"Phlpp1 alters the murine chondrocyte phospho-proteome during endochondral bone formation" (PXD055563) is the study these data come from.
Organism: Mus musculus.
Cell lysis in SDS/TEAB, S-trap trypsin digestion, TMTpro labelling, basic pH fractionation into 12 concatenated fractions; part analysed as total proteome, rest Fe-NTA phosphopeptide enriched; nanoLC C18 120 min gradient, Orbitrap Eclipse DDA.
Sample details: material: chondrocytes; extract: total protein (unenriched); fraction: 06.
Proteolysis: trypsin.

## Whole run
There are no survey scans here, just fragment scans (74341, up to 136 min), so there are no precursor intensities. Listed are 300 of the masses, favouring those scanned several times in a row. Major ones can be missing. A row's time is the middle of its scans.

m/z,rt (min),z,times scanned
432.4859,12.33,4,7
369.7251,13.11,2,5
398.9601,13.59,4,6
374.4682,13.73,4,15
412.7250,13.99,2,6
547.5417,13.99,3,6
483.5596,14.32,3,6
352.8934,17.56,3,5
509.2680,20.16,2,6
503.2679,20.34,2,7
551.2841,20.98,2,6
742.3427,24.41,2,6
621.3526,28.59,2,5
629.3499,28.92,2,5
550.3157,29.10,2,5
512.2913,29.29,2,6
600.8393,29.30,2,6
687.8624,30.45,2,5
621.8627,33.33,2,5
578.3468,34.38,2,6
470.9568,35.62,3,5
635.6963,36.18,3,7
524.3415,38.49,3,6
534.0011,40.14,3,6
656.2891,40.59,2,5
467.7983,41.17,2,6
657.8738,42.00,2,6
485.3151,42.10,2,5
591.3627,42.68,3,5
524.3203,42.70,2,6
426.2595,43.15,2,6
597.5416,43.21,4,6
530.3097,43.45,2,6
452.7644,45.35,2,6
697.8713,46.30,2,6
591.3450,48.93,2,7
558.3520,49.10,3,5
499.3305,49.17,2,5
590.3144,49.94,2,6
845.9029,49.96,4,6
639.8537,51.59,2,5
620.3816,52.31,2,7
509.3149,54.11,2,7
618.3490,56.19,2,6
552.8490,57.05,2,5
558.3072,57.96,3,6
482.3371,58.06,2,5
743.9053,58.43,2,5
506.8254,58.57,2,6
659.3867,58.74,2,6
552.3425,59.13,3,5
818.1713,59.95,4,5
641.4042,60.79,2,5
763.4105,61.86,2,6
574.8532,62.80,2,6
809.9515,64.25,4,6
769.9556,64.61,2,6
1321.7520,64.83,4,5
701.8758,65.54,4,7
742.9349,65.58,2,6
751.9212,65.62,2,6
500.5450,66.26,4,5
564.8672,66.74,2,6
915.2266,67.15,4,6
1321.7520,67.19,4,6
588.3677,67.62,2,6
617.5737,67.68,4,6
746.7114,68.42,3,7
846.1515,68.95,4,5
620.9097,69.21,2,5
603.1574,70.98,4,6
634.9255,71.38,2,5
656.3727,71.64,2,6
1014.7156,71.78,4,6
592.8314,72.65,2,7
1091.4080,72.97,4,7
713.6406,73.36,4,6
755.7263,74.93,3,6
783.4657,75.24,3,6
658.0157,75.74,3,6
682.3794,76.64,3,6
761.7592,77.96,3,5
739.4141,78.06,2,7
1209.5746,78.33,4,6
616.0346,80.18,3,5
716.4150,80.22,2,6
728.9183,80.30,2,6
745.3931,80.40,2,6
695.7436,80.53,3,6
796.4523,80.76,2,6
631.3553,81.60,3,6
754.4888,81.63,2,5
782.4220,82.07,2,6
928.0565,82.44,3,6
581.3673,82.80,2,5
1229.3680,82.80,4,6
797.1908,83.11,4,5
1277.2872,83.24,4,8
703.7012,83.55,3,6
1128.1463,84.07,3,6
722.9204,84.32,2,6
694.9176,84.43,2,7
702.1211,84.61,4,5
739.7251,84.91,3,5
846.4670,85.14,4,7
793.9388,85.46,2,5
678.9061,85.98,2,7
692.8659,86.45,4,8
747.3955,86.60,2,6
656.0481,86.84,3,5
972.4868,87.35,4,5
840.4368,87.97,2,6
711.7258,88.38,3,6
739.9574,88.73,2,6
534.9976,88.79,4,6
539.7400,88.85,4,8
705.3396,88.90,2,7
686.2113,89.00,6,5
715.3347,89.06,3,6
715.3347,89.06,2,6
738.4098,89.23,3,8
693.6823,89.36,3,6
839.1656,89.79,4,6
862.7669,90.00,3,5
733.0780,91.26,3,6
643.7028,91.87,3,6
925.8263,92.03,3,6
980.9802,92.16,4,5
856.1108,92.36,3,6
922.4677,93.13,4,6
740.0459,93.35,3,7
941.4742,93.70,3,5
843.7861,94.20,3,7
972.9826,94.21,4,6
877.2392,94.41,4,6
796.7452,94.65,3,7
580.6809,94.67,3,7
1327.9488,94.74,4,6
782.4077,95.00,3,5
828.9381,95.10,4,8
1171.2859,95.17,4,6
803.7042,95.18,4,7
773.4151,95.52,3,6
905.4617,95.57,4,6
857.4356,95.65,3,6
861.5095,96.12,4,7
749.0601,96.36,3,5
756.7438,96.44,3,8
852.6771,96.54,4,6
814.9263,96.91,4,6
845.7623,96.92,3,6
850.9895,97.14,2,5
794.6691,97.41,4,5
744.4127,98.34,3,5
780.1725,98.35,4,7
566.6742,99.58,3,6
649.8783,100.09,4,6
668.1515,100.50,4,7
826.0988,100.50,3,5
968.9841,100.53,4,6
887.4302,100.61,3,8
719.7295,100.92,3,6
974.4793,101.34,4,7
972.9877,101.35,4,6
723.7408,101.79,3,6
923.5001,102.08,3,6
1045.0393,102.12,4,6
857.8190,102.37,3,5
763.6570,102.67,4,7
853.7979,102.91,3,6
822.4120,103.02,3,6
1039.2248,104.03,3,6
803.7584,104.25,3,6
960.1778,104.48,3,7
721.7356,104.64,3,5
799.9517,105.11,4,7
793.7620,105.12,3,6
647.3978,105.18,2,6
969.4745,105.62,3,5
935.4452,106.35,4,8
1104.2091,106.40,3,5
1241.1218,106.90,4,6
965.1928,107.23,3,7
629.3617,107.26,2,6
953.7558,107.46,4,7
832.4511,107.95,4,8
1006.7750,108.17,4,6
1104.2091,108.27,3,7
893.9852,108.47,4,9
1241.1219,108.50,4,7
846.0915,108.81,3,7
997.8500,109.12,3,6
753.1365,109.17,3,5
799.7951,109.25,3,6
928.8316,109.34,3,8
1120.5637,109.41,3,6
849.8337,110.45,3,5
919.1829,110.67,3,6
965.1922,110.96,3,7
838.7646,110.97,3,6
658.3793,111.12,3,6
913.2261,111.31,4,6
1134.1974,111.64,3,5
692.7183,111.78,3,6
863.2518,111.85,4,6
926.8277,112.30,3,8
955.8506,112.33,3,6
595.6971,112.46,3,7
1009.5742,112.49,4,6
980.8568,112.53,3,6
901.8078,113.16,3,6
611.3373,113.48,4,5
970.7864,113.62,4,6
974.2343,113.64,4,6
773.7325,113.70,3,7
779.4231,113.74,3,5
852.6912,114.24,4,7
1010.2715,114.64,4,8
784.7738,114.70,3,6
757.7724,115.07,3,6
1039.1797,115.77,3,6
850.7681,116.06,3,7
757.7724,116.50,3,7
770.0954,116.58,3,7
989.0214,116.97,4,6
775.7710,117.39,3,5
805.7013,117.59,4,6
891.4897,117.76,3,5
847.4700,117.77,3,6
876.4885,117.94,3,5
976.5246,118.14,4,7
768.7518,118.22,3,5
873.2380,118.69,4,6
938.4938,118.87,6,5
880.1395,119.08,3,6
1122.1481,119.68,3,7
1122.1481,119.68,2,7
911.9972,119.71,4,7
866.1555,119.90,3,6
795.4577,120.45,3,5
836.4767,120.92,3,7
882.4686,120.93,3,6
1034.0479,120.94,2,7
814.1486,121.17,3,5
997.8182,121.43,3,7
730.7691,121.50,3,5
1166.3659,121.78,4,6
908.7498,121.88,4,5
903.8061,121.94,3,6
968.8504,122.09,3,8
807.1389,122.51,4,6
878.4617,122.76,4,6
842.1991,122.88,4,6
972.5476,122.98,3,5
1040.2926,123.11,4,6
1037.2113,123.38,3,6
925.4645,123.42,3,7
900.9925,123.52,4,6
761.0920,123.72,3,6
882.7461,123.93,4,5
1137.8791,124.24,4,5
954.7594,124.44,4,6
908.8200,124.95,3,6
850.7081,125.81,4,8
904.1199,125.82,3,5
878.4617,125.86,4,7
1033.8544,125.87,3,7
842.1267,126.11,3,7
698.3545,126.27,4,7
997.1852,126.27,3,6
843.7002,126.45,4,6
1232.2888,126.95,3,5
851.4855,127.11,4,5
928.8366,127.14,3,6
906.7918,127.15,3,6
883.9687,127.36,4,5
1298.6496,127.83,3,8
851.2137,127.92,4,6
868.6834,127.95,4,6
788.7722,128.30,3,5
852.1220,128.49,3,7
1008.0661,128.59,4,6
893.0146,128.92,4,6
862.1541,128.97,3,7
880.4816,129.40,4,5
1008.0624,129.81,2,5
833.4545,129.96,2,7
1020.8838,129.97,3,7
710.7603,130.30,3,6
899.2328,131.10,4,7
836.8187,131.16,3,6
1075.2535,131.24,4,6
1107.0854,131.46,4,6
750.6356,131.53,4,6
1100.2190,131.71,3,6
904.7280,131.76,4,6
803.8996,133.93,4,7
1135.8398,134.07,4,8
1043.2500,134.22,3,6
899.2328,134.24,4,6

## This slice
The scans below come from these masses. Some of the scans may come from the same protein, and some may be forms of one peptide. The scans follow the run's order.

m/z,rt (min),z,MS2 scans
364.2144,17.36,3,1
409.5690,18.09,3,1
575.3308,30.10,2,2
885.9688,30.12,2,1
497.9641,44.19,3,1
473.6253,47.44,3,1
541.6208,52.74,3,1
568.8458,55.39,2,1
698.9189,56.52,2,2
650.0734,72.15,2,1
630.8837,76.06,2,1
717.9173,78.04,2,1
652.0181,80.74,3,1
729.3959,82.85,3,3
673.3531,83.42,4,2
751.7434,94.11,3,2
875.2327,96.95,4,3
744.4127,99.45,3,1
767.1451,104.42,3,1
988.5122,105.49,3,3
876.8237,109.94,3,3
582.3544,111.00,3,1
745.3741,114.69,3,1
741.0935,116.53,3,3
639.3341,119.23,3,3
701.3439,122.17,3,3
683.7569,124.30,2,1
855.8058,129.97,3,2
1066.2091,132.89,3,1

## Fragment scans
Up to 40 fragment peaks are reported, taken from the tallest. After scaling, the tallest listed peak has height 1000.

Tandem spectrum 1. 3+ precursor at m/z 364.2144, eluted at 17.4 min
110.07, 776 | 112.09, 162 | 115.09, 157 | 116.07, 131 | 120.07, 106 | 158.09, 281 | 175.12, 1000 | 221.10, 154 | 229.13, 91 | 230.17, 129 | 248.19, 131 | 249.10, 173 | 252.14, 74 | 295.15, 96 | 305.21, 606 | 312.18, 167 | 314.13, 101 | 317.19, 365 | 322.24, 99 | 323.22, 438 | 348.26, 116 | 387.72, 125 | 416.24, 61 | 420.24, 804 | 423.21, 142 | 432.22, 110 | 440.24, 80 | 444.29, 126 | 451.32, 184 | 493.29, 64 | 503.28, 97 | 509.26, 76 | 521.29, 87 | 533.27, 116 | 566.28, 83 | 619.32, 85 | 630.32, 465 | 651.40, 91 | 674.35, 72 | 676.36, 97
Top hit: (+304.21)-RPTDAAR - good, 95%
Fragment matches:
175.12: y1
317.19: y3
432.22: y4
533.27: y5
630.32: y6
387.72: b4²⁺
158.09: y1-NH3
229.13: y2-NH3
314.13: int. PTD
112.09: imm. R-NH3
305.21: intact tag

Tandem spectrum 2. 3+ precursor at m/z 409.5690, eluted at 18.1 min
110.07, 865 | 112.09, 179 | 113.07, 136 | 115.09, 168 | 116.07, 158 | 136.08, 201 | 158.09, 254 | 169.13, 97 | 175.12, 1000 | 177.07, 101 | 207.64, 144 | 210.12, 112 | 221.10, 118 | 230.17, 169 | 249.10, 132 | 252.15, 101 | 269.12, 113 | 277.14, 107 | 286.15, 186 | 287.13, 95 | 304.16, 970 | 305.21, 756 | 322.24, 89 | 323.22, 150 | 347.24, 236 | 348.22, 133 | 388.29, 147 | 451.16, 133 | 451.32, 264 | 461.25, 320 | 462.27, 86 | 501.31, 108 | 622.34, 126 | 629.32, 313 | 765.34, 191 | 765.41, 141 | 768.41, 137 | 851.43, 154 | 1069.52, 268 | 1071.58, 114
Top hit: (+304.21)-HRPLDER - firm, 98%
Fragment matches:
175.12: y1
304.16: y2
629.32: y5
348.22: b3²⁺
462.27: b5²⁺
158.09: y1-NH3
286.15: y2-H2O
287.13: y2-NH3
110.07: imm. H
112.09: imm. R-NH3
305.21: intact tag

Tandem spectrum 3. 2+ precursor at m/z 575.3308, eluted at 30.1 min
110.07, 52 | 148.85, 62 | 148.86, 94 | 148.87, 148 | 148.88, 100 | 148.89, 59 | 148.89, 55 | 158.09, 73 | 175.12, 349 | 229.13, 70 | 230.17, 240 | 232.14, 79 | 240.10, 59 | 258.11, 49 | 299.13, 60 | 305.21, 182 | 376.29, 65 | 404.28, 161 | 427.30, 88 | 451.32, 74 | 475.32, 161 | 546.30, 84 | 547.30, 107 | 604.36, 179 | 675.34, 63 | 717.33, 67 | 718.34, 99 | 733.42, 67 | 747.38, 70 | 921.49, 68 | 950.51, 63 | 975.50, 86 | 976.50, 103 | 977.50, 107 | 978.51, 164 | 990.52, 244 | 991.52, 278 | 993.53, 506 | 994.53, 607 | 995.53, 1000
Top hit: (+304.21)-VAEQTAAR - firm, 99%
Fragment matches:
175.12: y1
546.30: y5
675.34: y6
404.28: b1
475.32: b2
604.36: b3
158.09: y1-NH3
229.13: y2-NH3
376.29: a1
305.21: intact tag

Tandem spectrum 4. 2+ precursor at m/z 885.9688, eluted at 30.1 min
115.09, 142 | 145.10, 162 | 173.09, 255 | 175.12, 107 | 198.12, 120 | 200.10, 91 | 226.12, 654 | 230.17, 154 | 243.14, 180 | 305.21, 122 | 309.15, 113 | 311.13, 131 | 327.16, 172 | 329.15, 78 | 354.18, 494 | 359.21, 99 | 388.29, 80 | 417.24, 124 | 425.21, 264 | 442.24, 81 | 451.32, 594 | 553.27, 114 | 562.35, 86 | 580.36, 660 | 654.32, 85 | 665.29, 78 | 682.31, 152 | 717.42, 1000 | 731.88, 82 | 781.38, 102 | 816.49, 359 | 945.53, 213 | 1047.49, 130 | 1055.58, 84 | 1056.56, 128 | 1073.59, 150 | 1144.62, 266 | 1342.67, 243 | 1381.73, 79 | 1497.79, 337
Top hit: TATPQQAQEVHEK(+304.21) - firm, 99%
Fragment matches:
451.32: y1
580.36: y2
717.42: y3
816.49: y4
945.53: y5
1073.59: y6
1144.62: y7
1497.79: y10
173.09: b2
562.35: y2-H2O
1055.58: y6-H2O
1056.56: y6-NH3
145.10: a2
198.12: int. PQ-CO
200.10: int. QA
226.12: int. PQ
311.13: int. AQE-H2O
329.15: int. AQE
354.18: int. PQQ
425.21: int. PQQA
553.27: int. PQQAQ
682.31: int. PQQAQE
305.21: intact tag

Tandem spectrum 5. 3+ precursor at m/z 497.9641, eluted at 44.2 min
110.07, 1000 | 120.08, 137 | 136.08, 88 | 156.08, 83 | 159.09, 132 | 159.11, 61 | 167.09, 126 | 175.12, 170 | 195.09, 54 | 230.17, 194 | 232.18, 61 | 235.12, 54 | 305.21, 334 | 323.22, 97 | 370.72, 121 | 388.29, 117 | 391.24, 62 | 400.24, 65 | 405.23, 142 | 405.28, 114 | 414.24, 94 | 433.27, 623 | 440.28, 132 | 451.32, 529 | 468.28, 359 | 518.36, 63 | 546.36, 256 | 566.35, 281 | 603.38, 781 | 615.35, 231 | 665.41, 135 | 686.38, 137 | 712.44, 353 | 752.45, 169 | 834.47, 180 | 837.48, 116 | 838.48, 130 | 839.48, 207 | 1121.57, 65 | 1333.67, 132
Top hit: (+304.21)-QLGHSVDK(+304.21) - firm, 99%
Fragment matches:
451.32: y1
566.35: y2
665.41: y3
752.45: y4
433.27: b1
546.36: b2
603.38: b3
370.72: b4²⁺
414.24: b5²⁺
405.23: b5-H2O²⁺
405.28: a1
518.36: a2
167.09: int. GH-CO
195.09: int. GH
110.07: imm. H
305.21: intact tag

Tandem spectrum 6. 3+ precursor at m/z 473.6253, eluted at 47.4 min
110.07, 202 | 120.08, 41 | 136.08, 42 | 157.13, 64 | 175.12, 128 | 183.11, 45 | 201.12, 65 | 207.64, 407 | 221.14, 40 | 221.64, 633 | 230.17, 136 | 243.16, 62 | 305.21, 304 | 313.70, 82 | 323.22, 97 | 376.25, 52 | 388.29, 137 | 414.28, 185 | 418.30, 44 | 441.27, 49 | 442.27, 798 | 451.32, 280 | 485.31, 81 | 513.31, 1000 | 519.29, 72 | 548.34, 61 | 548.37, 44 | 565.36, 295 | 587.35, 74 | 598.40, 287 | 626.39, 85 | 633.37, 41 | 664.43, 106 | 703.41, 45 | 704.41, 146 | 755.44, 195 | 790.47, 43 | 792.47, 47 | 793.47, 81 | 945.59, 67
Top hit: (+304.21)-HAIEVNK(+304.21) - firm, 99%
Fragment matches:
451.32: y1
565.36: y2
664.43: y3
793.47: y4
442.27: b1
221.64: b1²⁺
513.31: b2
626.39: b3
313.70: b3²⁺
755.44: b4
548.34: y2-NH3
414.28: a1
485.31: a2
598.40: a3
110.07: imm. H
305.21: intact tag

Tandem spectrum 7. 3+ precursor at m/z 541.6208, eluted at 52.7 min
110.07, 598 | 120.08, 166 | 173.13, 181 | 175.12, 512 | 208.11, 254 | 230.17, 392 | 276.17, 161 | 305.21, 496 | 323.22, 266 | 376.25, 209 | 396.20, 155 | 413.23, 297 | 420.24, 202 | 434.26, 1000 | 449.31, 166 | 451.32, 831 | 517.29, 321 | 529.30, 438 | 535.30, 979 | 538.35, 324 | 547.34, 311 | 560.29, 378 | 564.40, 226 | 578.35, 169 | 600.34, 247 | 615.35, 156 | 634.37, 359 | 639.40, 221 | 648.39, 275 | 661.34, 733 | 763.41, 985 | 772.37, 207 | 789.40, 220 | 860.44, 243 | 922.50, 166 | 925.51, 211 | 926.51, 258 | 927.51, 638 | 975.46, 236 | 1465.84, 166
Top hit: (+304.21)-ETLDAQTFHTR - firm, 99%
Fragment matches:
175.12: y1
276.17: y2
413.23: y3
560.29: y4
661.34: y5
789.40: y6
860.44: y7
975.46: y8
434.26: b1
535.30: b2
648.39: b3
763.41: b4
396.20: y3-NH3
772.37: y6-NH3
517.29: b2-H2O
110.07: imm. H
120.08: imm. F
305.21: intact tag

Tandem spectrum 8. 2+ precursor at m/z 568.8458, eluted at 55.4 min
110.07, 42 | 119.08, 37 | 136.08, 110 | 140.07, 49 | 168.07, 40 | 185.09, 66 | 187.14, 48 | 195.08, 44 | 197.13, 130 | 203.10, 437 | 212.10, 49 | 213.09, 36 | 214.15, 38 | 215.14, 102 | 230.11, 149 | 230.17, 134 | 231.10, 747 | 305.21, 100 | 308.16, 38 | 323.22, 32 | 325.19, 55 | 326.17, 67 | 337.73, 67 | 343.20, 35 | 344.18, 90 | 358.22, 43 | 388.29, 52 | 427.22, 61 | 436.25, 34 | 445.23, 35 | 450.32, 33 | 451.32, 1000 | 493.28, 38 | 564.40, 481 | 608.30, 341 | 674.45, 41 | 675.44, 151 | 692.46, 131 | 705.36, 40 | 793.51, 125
Top hit: ETLTQIK(+304.21) - firm, 99%
Fragment matches:
451.32: y1
564.40: y2
692.46: y3
793.51: y4
231.10: b2
344.18: b3
445.23: b4
674.45: y3-H2O
675.44: y3-NH3
213.09: b2-H2O
326.17: b3-H2O
427.22: b4-H2O
203.10: a2
187.14: int. TL-CO
197.13: int. TL-H2O
212.10: int. TQ-H2O
215.14: int. TL
230.11: int. TQ
325.19: int. LTQ-H2O
343.20: int. LTQ
305.21: intact tag

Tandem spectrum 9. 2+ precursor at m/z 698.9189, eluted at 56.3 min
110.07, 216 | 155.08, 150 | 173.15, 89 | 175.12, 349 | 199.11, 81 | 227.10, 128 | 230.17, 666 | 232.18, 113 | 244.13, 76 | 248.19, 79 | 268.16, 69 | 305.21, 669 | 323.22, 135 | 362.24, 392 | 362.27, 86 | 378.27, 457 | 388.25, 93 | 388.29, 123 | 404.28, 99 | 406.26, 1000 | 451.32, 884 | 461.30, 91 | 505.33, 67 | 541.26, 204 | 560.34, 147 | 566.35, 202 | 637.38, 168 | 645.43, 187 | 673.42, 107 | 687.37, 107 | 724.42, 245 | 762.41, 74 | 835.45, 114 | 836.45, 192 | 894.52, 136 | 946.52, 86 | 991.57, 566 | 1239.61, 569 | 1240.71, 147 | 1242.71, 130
Top hit: (+304.21)-TPGLSADK(+304.21) - firm, 99%
Fragment matches:
451.32: y1
566.35: y2
637.38: y3
724.42: y4
894.52: y6
991.57: y7
406.26: b1
560.34: b3
673.42: b4
946.52: b7
378.27: a1
645.43: a4
155.08: int. PG
268.16: int. PGL
541.26: int. PGLSAD
305.21: intact tag

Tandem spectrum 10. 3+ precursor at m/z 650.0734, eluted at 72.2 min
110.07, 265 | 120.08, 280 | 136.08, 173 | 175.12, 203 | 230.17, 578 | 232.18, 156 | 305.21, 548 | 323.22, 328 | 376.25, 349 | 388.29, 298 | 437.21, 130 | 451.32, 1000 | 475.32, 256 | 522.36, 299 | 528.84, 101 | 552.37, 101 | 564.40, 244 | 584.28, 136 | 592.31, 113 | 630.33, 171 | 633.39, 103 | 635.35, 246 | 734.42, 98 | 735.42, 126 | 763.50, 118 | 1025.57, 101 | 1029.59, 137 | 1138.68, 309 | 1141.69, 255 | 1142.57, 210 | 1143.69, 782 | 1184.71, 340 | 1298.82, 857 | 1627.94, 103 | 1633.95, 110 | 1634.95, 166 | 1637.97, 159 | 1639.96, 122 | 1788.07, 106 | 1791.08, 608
Top hit: (+304.21)-K(+304.21)AFTELQAK(+304.21) - firm, 98%
Fragment matches:
451.32: y1
522.36: y2
763.50: y4
528.84: b4²⁺
633.39: y3-NH3
120.08: imm. F
305.21: intact tag

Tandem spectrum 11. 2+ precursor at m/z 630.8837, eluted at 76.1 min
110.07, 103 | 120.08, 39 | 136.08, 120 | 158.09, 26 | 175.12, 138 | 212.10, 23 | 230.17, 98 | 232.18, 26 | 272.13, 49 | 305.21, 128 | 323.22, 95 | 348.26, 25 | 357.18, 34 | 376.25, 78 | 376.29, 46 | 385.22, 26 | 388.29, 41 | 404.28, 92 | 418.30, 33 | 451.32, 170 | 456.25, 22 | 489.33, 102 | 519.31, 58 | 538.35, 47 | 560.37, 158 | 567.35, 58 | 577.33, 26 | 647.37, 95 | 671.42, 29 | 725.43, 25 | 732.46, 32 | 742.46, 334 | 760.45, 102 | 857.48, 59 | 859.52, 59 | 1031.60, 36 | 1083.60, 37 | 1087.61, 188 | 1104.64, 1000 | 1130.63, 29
Top hit: (+304.21)-VDAGLVLNR - firm, 99%
Fragment matches:
175.12: y1
671.42: y6
742.46: y7
857.48: y8
404.28: b1
519.31: b2
647.37: b4
760.45: b5
859.52: b6
158.09: y1-NH3
272.13: y2-NH3
385.22: y3-NH3
725.43: y7-NH3
376.29: a1
732.46: a5
357.18: int. DAGL
305.21: intact tag

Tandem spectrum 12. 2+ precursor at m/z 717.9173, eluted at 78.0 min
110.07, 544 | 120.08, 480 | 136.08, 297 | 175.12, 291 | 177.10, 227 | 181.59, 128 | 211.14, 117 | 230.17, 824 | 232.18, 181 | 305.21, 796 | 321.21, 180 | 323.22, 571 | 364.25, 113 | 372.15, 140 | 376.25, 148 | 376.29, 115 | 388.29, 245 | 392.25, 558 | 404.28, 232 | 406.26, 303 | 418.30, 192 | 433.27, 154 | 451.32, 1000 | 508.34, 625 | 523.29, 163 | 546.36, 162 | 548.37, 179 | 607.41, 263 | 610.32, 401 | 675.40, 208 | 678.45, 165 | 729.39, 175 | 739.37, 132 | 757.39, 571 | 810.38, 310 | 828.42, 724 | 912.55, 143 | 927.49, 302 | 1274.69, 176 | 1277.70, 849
Top hit: (+304.21)-SMSFAVGK(+304.21) - firm, 99%
Fragment matches:
451.32: y1
508.34: y2
607.41: y3
678.45: y4
912.55: y6
392.25: b1
523.29: b2
610.32: b3
757.39: b4
828.42: b5
927.49: b6
739.37: b4-H2O
364.25: a1
729.39: a4
120.08: imm. F
305.21: intact tag

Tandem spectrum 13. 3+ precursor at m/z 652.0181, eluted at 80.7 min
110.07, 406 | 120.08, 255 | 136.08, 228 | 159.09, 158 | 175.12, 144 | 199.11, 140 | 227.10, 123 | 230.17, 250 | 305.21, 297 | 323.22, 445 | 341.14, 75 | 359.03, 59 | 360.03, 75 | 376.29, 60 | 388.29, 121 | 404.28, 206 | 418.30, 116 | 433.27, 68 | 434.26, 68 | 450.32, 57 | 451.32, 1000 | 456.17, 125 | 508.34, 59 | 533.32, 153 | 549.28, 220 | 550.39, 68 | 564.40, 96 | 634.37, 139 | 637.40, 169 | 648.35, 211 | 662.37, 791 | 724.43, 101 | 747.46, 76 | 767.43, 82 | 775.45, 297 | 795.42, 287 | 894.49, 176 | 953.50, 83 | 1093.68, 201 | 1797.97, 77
Top hit: (+304.21)-VEEIPENDSWK(+304.21) - firm, 99%
Fragment matches:
451.32: y1
637.40: y2
724.43: y3
953.50: y5
404.28: b1
533.32: b2
662.37: b3
775.45: b4
376.29: a1
634.37: a3
747.46: a4
199.11: int. PE-CO
227.10: int. PE
341.14: int. PEN
456.17: int. PEND
159.09: imm. W
305.21: intact tag

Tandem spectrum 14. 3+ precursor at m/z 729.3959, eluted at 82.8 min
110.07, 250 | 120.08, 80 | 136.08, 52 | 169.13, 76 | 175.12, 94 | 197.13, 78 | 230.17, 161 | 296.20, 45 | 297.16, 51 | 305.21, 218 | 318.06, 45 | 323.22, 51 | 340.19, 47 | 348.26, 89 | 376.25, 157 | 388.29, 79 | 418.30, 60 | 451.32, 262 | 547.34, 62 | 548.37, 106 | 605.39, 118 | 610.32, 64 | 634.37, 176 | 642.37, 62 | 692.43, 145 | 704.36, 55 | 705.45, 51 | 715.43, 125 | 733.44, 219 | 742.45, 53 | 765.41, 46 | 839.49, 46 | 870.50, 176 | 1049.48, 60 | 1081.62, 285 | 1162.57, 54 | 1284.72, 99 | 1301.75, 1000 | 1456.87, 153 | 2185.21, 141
Top hit: (+304.21)-IESVHFSDQFSGPK(+304.21) - firm, 99%
Fragment matches:
451.32: y1
548.37: y2
605.39: y3
692.43: y4
839.49: y5
418.30: b1
547.34: b2
634.37: b3
733.44: b4
870.50: b5
610.32: b8²⁺
715.43: b4-H2O
705.45: a4
110.07: imm. H
120.08: imm. F
305.21: intact tag

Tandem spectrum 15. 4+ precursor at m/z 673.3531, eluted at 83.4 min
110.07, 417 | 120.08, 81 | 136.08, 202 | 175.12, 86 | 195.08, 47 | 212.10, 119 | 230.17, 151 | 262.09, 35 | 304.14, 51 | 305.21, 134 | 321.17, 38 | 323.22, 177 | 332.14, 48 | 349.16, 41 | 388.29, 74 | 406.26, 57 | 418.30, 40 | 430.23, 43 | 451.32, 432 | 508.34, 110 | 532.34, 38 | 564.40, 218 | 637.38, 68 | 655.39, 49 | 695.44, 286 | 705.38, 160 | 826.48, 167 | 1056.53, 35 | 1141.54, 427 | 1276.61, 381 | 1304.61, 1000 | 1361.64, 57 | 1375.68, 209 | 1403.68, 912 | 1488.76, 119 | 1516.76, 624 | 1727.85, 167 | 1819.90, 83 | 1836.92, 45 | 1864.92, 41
Top hit: (+304.21)-REDESYGYVLPNHMMLK(+304.21) - firm, 99%
Fragment matches:
451.32: y1
564.40: y2
695.44: y3
826.48: y4
705.38: b3
1141.54: b7
1304.61: b8
1403.68: b9
1516.76: b10
1727.85: b12
1864.92: b13
1276.61: a8
1375.68: a9
1488.76: a10
1836.92: a13
212.10: int. PN
349.16: int. PNH
110.07: imm. H
136.08: imm. Y
305.21: intact tag

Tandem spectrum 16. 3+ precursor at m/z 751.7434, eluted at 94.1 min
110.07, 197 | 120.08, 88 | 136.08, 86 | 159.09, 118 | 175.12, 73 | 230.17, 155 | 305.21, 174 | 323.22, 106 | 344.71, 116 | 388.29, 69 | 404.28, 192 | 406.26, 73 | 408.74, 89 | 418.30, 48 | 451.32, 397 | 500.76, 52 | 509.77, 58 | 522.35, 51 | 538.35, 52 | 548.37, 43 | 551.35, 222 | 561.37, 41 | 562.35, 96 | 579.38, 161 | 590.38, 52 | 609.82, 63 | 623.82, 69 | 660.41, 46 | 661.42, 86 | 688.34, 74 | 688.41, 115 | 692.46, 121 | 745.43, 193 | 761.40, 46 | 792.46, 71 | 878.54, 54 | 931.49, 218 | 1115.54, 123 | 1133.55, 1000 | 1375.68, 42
Top hit: (+304.21)-VFHGADSDIEWLQK(+304.21) - firm, 99%
Fragment matches:
451.32: y1
579.38: y2
692.46: y3
878.54: y4
404.28: b1
551.35: b2
688.41: b3
344.71: b3²⁺
745.43: b4
408.74: b5²⁺
931.49: b6
509.77: b7²⁺
1133.55: b8
623.82: b9²⁺
1375.68: b10
688.34: b10²⁺
561.37: y2-H2O
562.35: y2-NH3
500.76: b7-H2O²⁺
1115.54: b8-H2O
660.41: a3
110.07: imm. H
120.08: imm. F
159.09: imm. W
305.21: intact tag

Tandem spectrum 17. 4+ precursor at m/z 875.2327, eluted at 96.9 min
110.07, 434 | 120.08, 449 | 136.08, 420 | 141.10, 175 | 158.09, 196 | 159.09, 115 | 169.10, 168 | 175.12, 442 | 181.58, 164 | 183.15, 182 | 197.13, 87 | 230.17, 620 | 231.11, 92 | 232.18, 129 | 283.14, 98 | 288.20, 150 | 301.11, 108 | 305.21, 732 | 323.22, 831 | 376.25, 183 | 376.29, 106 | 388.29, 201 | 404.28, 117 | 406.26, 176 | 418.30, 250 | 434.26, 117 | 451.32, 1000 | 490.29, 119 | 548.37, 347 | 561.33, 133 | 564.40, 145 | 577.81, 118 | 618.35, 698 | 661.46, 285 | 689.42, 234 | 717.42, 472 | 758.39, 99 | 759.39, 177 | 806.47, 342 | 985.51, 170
Top hit: unidentified

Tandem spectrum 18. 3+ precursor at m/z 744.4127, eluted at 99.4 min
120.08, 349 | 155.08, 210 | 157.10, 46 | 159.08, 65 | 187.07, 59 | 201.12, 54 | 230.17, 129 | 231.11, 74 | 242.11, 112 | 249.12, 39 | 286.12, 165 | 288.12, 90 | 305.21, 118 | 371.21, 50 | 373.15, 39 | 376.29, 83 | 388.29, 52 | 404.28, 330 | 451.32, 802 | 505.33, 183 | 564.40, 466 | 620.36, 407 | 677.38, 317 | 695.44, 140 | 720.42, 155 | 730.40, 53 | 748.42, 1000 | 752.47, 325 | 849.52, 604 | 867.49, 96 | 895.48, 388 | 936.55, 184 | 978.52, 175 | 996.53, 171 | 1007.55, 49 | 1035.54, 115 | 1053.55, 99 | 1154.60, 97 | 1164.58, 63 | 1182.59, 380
Top hit: (+304.21)-VTN(+0.98)GAFTGEISPGMIK(+304.21) - firm, 99%
Fragment matches:
451.32: y1
564.40: y2
695.44: y3
752.47: y4
849.52: y5
936.55: y6
404.28: b1
505.33: b2
620.36: b3
677.38: b4
748.42: b5
895.48: b6
996.53: b7
1053.55: b8
1182.59: b9
730.40: b5-H2O
978.52: b7-H2O
1035.54: b8-H2O
1164.58: b9-H2O
376.29: a1
720.42: a5
867.49: a6
1154.60: a9
155.08: int. PG
159.08: int. TG
187.07: int. GE
201.12: int. IS
231.11: int. FT-H2O
242.11: int. SPG
249.12: int. FT
286.12: int. PGM
288.12: int. TGE
373.15: int. SPGM
120.08: imm. F
305.21: intact tag

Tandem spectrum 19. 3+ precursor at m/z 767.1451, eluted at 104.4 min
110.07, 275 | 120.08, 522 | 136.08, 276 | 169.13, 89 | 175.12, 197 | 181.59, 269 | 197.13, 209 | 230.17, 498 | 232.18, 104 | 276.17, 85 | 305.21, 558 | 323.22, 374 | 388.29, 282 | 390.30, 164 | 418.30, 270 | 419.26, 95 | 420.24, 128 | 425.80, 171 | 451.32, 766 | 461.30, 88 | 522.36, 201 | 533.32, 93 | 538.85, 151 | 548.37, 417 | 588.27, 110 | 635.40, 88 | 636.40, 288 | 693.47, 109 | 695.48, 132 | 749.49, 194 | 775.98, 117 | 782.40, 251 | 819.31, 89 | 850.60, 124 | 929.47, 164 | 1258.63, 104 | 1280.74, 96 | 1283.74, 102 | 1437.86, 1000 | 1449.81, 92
Top hit: (+304.21)-LK(+304.21)PEFVDIINAK(+304.21) - firm, 99%
Fragment matches:
451.32: y1
522.36: y2
636.40: y3
749.49: y4
1449.81: y10
418.30: b1
850.60: b2
425.80: b2²⁺
538.85: b4²⁺
1437.86: b7
775.98: b8²⁺
390.30: a1
588.27: int. PEFVD
120.08: imm. F
305.21: intact tag

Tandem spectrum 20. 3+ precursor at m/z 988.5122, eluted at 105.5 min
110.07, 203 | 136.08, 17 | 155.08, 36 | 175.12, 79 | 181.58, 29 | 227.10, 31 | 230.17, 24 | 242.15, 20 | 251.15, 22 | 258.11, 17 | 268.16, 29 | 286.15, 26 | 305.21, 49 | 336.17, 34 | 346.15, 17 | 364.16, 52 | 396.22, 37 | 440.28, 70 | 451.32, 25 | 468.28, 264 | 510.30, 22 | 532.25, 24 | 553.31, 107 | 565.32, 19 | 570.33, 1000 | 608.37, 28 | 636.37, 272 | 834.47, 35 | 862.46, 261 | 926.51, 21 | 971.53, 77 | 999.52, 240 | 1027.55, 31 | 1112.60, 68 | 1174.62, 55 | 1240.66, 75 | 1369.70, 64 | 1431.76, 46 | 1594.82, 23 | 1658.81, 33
Top hit: (+304.21)-YPAPEHLQEYGSIFTGALDPGLQR - firm, 99%
Fragment matches:
175.12: y1
570.33: y5
926.51: y9
1027.55: y10
1174.62: y11
1431.76: y14
1594.82: y15
468.28: b1
565.32: b2
636.37: b3
862.46: b5
999.52: b6
1112.60: b7
1240.66: b8
1369.70: b9
286.15: y2-NH3
553.31: y5-NH3
1658.81: b12-H2O
440.28: a1
608.37: a3
834.47: a5
971.53: a6
155.08: int. PG
227.10: int. PE
242.15: int. LQ
251.15: int. HL
258.11: int. QE
268.16: int. PGL
346.15: int. PEH-H2O
364.16: int. PEH
396.22: int. PGLQ
532.25: int. PAPEH
110.07: imm. H
136.08: imm. Y
305.21: intact tag

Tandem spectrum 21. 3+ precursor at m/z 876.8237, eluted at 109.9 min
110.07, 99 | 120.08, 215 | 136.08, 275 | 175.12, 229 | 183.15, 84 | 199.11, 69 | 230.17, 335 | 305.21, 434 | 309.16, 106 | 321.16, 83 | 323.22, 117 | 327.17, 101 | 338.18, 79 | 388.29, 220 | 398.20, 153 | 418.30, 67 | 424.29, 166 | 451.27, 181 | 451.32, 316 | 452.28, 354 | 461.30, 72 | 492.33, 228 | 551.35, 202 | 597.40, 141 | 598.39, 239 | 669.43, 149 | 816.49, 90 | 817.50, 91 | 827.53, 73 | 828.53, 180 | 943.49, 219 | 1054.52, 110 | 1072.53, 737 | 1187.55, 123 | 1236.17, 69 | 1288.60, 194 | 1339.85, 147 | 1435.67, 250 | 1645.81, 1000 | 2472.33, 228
Top hit: (+304.21)-FVK(+304.21)PIFTDESYLELYR - firm, 99%
Fragment matches:
175.12: y1
338.18: y2
451.27: y3
943.49: y7
1072.53: y8
1187.55: y9
1288.60: y10
1435.67: y11
1645.81: y13
452.28: b1
551.35: b2
492.33: b3²⁺
597.40: b5²⁺
321.16: y2-NH3
1054.52: y8-H2O
424.29: a1
120.08: imm. F
136.08: imm. Y
305.21: intact tag

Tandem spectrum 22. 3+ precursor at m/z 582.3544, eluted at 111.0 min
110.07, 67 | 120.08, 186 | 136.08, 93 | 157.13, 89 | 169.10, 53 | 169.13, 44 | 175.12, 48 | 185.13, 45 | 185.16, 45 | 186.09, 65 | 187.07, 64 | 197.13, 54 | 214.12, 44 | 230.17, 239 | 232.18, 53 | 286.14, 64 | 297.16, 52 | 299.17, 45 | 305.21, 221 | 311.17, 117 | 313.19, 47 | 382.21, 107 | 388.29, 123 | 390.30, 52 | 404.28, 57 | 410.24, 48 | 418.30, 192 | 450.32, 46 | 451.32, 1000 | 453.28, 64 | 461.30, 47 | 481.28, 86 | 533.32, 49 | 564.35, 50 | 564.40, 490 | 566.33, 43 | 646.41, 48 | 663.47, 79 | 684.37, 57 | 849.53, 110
Top hit: ALQSVGQIVGEVLK(+304.21) - firm, 99%
Fragment matches:
451.32: y1
564.40: y2
663.47: y3
849.53: y5
185.13: b2
313.19: b3
684.37: b7
382.21: b4-H2O
481.28: b5-H2O
157.13: a2
186.09: int. GQ
187.07: int. GE
286.14: int. VGE
299.17: int. GQI
305.21: intact tag

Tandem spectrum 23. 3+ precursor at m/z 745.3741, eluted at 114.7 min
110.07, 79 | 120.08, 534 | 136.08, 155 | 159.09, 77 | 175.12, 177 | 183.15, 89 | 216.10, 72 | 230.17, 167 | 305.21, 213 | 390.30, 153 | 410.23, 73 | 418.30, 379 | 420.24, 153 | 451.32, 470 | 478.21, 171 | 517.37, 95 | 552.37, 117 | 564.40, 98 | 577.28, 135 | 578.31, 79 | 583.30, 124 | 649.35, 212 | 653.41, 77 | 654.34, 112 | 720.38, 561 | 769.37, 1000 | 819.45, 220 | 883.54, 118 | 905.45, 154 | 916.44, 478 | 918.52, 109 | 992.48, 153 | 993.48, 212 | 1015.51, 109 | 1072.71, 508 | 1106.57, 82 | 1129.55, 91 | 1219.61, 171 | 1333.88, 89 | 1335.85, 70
Top hit: (+304.21)-DYADFVNLSTNLVGMDR - firm, 99%
Fragment matches:
175.12: y1
478.21: y4
577.28: y5
905.45: y8
992.48: y9
1219.61: y11
420.24: b1
583.30: b2
654.34: b3
769.37: b4
916.44: b5
1015.51: b6
1129.55: b7
216.10: int. TN
120.08: imm. F
136.08: imm. Y
305.21: intact tag

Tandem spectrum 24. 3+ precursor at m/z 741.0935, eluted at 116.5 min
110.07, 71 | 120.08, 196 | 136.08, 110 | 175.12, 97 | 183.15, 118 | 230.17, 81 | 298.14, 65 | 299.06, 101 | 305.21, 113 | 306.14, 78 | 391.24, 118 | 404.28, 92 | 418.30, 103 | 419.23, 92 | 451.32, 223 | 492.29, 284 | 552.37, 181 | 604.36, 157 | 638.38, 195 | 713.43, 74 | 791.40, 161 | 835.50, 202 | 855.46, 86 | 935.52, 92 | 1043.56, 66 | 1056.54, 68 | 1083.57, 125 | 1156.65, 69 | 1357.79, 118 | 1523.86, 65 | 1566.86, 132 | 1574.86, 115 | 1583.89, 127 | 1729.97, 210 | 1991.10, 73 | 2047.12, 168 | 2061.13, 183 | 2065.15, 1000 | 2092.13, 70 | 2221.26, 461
Top hit: (+304.21)-SVFPEAIIIRPSDIFGR - good, 90%
Fragment matches:
175.12: y1
492.29: y4
791.40: y7
1357.79: y12
1583.89: y14
638.38: b3
935.52: b6
1729.97: b13
1043.56: y9-NH3
1156.65: y10-NH3
1566.86: y14-NH3
2221.26: parent
298.14: int. PEA
120.08: imm. F
305.21: intact tag

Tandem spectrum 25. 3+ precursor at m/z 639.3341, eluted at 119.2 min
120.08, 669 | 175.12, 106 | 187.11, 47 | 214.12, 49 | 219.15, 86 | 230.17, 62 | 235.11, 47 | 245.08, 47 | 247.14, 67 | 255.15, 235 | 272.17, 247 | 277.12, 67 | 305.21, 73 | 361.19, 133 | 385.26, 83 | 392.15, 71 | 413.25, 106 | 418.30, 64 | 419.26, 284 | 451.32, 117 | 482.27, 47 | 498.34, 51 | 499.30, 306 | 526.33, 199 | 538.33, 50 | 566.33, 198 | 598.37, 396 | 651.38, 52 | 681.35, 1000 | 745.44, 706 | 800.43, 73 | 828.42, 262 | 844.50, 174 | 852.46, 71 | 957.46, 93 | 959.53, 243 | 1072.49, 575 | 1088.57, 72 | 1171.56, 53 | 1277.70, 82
Top hit: (+304.21)-NFDFEDVFVNIPR - firm, 99%
Fragment matches:
175.12: y1
272.17: y2
385.26: y3
499.30: y4
598.37: y5
745.44: y6
844.50: y7
959.53: y8
1088.57: y9
419.26: b1
566.33: b2
681.35: b3
828.42: b4
957.46: b5
1072.49: b6
1171.56: b7
255.15: y2-NH3
482.27: y4-NH3
538.33: a2
800.43: a4
214.12: int. VN
219.15: int. VF-CO
245.08: int. ED
247.14: int. VF
277.12: int. FE
361.19: int. FVN
392.15: int. DFE
120.08: imm. F
305.21: intact tag

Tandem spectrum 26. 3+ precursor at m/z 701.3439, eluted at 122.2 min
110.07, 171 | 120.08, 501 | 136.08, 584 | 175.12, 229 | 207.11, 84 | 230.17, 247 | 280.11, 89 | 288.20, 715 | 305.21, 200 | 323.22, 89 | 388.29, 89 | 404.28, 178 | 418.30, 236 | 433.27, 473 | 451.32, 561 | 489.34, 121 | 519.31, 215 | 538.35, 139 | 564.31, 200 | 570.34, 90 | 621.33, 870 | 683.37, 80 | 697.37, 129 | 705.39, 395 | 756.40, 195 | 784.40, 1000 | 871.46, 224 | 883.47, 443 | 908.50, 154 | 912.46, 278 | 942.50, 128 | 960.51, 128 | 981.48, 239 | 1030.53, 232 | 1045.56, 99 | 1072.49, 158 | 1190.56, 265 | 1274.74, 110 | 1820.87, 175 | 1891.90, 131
Top hit: (+304.21)-QMGYQC(+57.02)FVSFFDLR - firm, 99%
Fragment matches:
175.12: y1
288.20: y2
697.37: y5
883.47: y7
1030.53: y8
1190.56: y9
433.27: b1
564.31: b2
621.33: b3
784.40: b4
912.46: b5
1072.49: b6
756.40: a4
120.08: imm. F
136.08: imm. Y
305.21: intact tag

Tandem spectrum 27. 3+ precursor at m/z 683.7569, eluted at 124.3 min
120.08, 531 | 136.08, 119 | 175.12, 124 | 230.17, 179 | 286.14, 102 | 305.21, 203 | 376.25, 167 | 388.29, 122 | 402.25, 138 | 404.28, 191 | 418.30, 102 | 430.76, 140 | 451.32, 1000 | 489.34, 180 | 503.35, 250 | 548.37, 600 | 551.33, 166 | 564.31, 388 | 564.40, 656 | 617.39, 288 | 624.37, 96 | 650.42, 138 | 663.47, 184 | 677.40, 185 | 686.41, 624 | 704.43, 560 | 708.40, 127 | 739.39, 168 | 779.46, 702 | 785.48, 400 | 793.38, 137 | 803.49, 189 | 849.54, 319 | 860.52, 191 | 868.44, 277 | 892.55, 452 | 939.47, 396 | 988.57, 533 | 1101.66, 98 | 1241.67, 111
Compared with scan 22, the neutral mass is about 304.21 Da heavier. Shared peaks include that scan's y1, y2, y3 and y5. Shifted by that mass: that scan's b2 to 489.34, b3 to 617.39, b7 to 988.57.
Top hit: (+304.21)-ALQSVGQIVGEVLK(+304.21) - firm, 99%
Fragment matches:
451.32: y1
564.40: y2
663.47: y3
849.54: y5
376.25: b1
489.34: b2
617.39: b3
704.43: b4
803.49: b5
860.52: b6
988.57: b7
1101.66: b8
686.41: b4-H2O
785.48: b5-H2O
286.14: int. VGE
305.21: intact tag

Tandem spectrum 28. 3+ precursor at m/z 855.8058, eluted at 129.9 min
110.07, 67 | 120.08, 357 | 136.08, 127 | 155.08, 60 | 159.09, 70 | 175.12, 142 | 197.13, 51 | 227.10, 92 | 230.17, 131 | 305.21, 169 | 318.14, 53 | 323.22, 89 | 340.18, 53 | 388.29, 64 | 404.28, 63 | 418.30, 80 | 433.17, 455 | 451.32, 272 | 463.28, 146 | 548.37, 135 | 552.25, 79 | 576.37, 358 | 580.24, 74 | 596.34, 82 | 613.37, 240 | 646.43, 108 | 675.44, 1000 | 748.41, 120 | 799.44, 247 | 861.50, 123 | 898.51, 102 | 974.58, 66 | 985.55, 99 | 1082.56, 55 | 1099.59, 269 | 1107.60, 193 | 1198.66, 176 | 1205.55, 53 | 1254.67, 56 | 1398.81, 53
Top hit: (+304.21)-GTIVPGYDFLVNSVWPEIVR - firm, 99%
Fragment matches:
175.12: y1
613.37: y5
799.44: y6
898.51: y7
985.55: y8
1099.59: y9
1198.66: y10
463.28: b2
576.37: b3
675.44: b4
1107.60: b8
1254.67: b9
596.34: y5-NH3
1082.56: y9-NH3
548.37: a3
155.08: int. PG
197.13: int. VP
227.10: int. PE
318.14: int. PGY
340.18: int. PEI
433.17: int. PGYD
580.24: int. PGYDF
120.08: imm. F
136.08: imm. Y
159.09: imm. W
305.21: intact tag

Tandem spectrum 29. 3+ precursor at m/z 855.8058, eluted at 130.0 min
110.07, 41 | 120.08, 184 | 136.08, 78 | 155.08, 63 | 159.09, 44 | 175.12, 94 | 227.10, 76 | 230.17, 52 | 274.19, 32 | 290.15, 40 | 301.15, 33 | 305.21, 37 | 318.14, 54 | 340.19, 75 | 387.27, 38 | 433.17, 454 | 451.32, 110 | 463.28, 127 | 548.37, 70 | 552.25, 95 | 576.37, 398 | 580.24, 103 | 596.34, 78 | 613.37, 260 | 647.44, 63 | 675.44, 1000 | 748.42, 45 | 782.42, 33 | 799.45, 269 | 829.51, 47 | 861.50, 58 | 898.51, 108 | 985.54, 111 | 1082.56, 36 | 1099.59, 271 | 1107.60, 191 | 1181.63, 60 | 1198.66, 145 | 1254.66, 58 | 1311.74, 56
Same precursor as scan 28 and at about the same time. The peaks in common include that scan's b9, y1, y5, y6, y7, y8, y9 and y10.
Top hit: (+304.21)-GTIVPGYDFLVNSVWPEIVR - firm, 99%
Fragment matches:
175.12: y1
274.19: y2
387.27: y3
613.37: y5
799.45: y6
898.51: y7
985.54: y8
1099.59: y9
1198.66: y10
1311.74: y11
463.28: b2
576.37: b3
675.44: b4
829.51: b6
1107.60: b8
1254.66: b9
596.34: y5-NH3
782.42: y6-NH3
1082.56: y9-NH3
1181.63: y10-NH3
548.37: a3
647.44: a4
155.08: int. PG
227.10: int. PE
301.15: int. VNS
318.14: int. PGY
340.19: int. PEI
433.17: int. PGYD
580.24: int. PGYDF
120.08: imm. F
136.08: imm. Y
159.09: imm. W
305.21: intact tag

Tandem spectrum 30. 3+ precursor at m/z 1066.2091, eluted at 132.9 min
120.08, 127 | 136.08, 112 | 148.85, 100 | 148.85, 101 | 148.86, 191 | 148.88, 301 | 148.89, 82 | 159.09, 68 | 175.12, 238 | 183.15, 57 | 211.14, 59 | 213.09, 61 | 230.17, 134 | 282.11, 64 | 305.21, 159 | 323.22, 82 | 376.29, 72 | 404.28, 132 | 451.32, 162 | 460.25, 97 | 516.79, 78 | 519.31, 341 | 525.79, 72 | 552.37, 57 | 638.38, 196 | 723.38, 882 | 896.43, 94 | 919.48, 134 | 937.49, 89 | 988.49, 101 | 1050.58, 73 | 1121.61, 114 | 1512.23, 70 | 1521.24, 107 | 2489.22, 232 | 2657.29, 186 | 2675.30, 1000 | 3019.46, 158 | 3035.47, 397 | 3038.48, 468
Top hit: (+304.21)-YGLPDSLAILSEMGEVTEGMMDTK(+304.21) via the M+1 peak - good, 90%
Fragment matches:
451.32: y1
552.37: y2
638.38: b3
937.49: b6
1050.58: b7
1121.61: b8
919.48: b6-H2O
136.08: imm. Y
305.21: intact tag

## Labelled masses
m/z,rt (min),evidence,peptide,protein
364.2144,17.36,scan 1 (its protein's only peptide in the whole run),(+304.21)-RPTDAAR,Bclaf3 (rests on one peptide)
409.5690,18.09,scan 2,(+304.21)-HRPLDER,Washc1
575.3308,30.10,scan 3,(+304.21)-VAEQTAAR,Exosc10
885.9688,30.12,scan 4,TATPQQAQEVHEK(+304.21),Tpi1
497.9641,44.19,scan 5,(+304.21)-QLGHSVDK(+304.21),Elp3
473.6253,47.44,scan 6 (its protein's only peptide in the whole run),(+304.21)-HAIEVNK(+304.21),Cdc23 (rests on one peptide)
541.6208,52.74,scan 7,(+304.21)-ETLDAQTFHTR,Met
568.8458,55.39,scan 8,ETLTQIK(+304.21),Dnttip2
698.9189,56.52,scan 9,(+304.21)-TPGLSADK(+304.21),Dnttip2
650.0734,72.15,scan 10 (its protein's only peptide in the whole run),(+304.21)-K(+304.21)AFTELQAK(+304.21),Pfdn1 (rests on one peptide)
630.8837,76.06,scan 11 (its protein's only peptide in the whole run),(+304.21)-VDAGLVLNR,Serhl (rests on one peptide)
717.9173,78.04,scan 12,(+304.21)-SMSFAVGK(+304.21),Exosc10
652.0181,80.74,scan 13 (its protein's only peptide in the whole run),(+304.21)-VEEIPENDSWK(+304.21),Fut11 (rests on one peptide)
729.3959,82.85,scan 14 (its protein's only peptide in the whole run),(+304.21)-IESVHFSDQFSGPK(+304.21),Ccdc47 (rests on one peptide)
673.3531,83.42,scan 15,(+304.21)-REDESYGYVLPNHMMLK(+304.21),Exosc10
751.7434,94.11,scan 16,(+304.21)-VFHGADSDIEWLQK(+304.21),Exosc10
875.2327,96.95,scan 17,unknown,-
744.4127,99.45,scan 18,(+304.21)-VTN(+0.98)GAFTGEISPGMIK(+304.21),Tpi1
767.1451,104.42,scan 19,(+304.21)-LK(+304.21)PEFVDIINAK(+304.21),Tpi1
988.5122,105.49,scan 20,(+304.21)-YPAPEHLQEYGSIFTGALDPGLQR,Washc1
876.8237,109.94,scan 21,(+304.21)-FVK(+304.21)PIFTDESYLELYR,Exosc10
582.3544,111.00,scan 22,ALQSVGQIVGEVLK(+304.21),Psmc6
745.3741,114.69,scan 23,(+304.21)-DYADFVNLSTNLVGMDR,Cog2
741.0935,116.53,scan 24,(+304.21)-SVFPEAIIIRPSDIFGR,Ndufa9
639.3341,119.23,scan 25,(+304.21)-NFDFEDVFVNIPR,Ndufa9
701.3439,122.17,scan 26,(+304.21)-QMGYQC(+57.02)FVSFFDLR,Eif3i
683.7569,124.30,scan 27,(+304.21)-ALQSVGQIVGEVLK(+304.21),Psmc6
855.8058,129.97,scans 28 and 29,(+304.21)-GTIVPGYDFLVNSVWPEIVR,Cog2
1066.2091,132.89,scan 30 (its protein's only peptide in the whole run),(+304.21)-YGLPDSLAILSEMGEVTEGMMDTK(+304.21) via the M+1 peak,Ccdc47 (rests on one peptide)

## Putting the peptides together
- Scans 2 and 20: 2 peptides of WASH complex subunit 1 (Washc1, Q8VDD8). These scans cover residues 94-117 and 127-133 of its 475 residues.
- Scans 3, 12, 15, 16 and 21: 5 peptides of Exosome complex component 10 (Exosc10, P56960). These scans cover residues 364-377, 481-496, 523-539, 744-751 and 868-875 of its 887 residues.
- Scans 4, 18 and 19: 3 peptides of Triosephosphate isomerase (Tpi1, P17751). These scans cover residues 70-85, 176-188 and 237-248 of its 249 residues.
- Scans 8 and 9: 2 peptides of Deoxynucleotidyltransferase terminal-interacting protein 2 (Dnttip2, Q8R2M2). These scans cover residues 495-502 and 592-598 of its 758 residues.
- Scans 14 and 30: 2 peptides of PAT complex subunit CCDC47 (Ccdc47, Q9D024). These scans cover residues 293-316 and 328-341 of its 483 residues.
- Scans 23, 28 and 29: 2 peptides of Conserved oligomeric Golgi complex subunit 2 (Cog2, Q921L5). These scans cover residues 67-83 and 303-322 of its 731 residues.
- Scans 24 and 25: 2 peptides of NADH dehydrogenase [ubiquinone] 1 alpha subcomplex subunit 9, mitochondrial (Ndufa9, Q9DC69). These scans cover residues 138-150 and 193-209 of its 377 residues.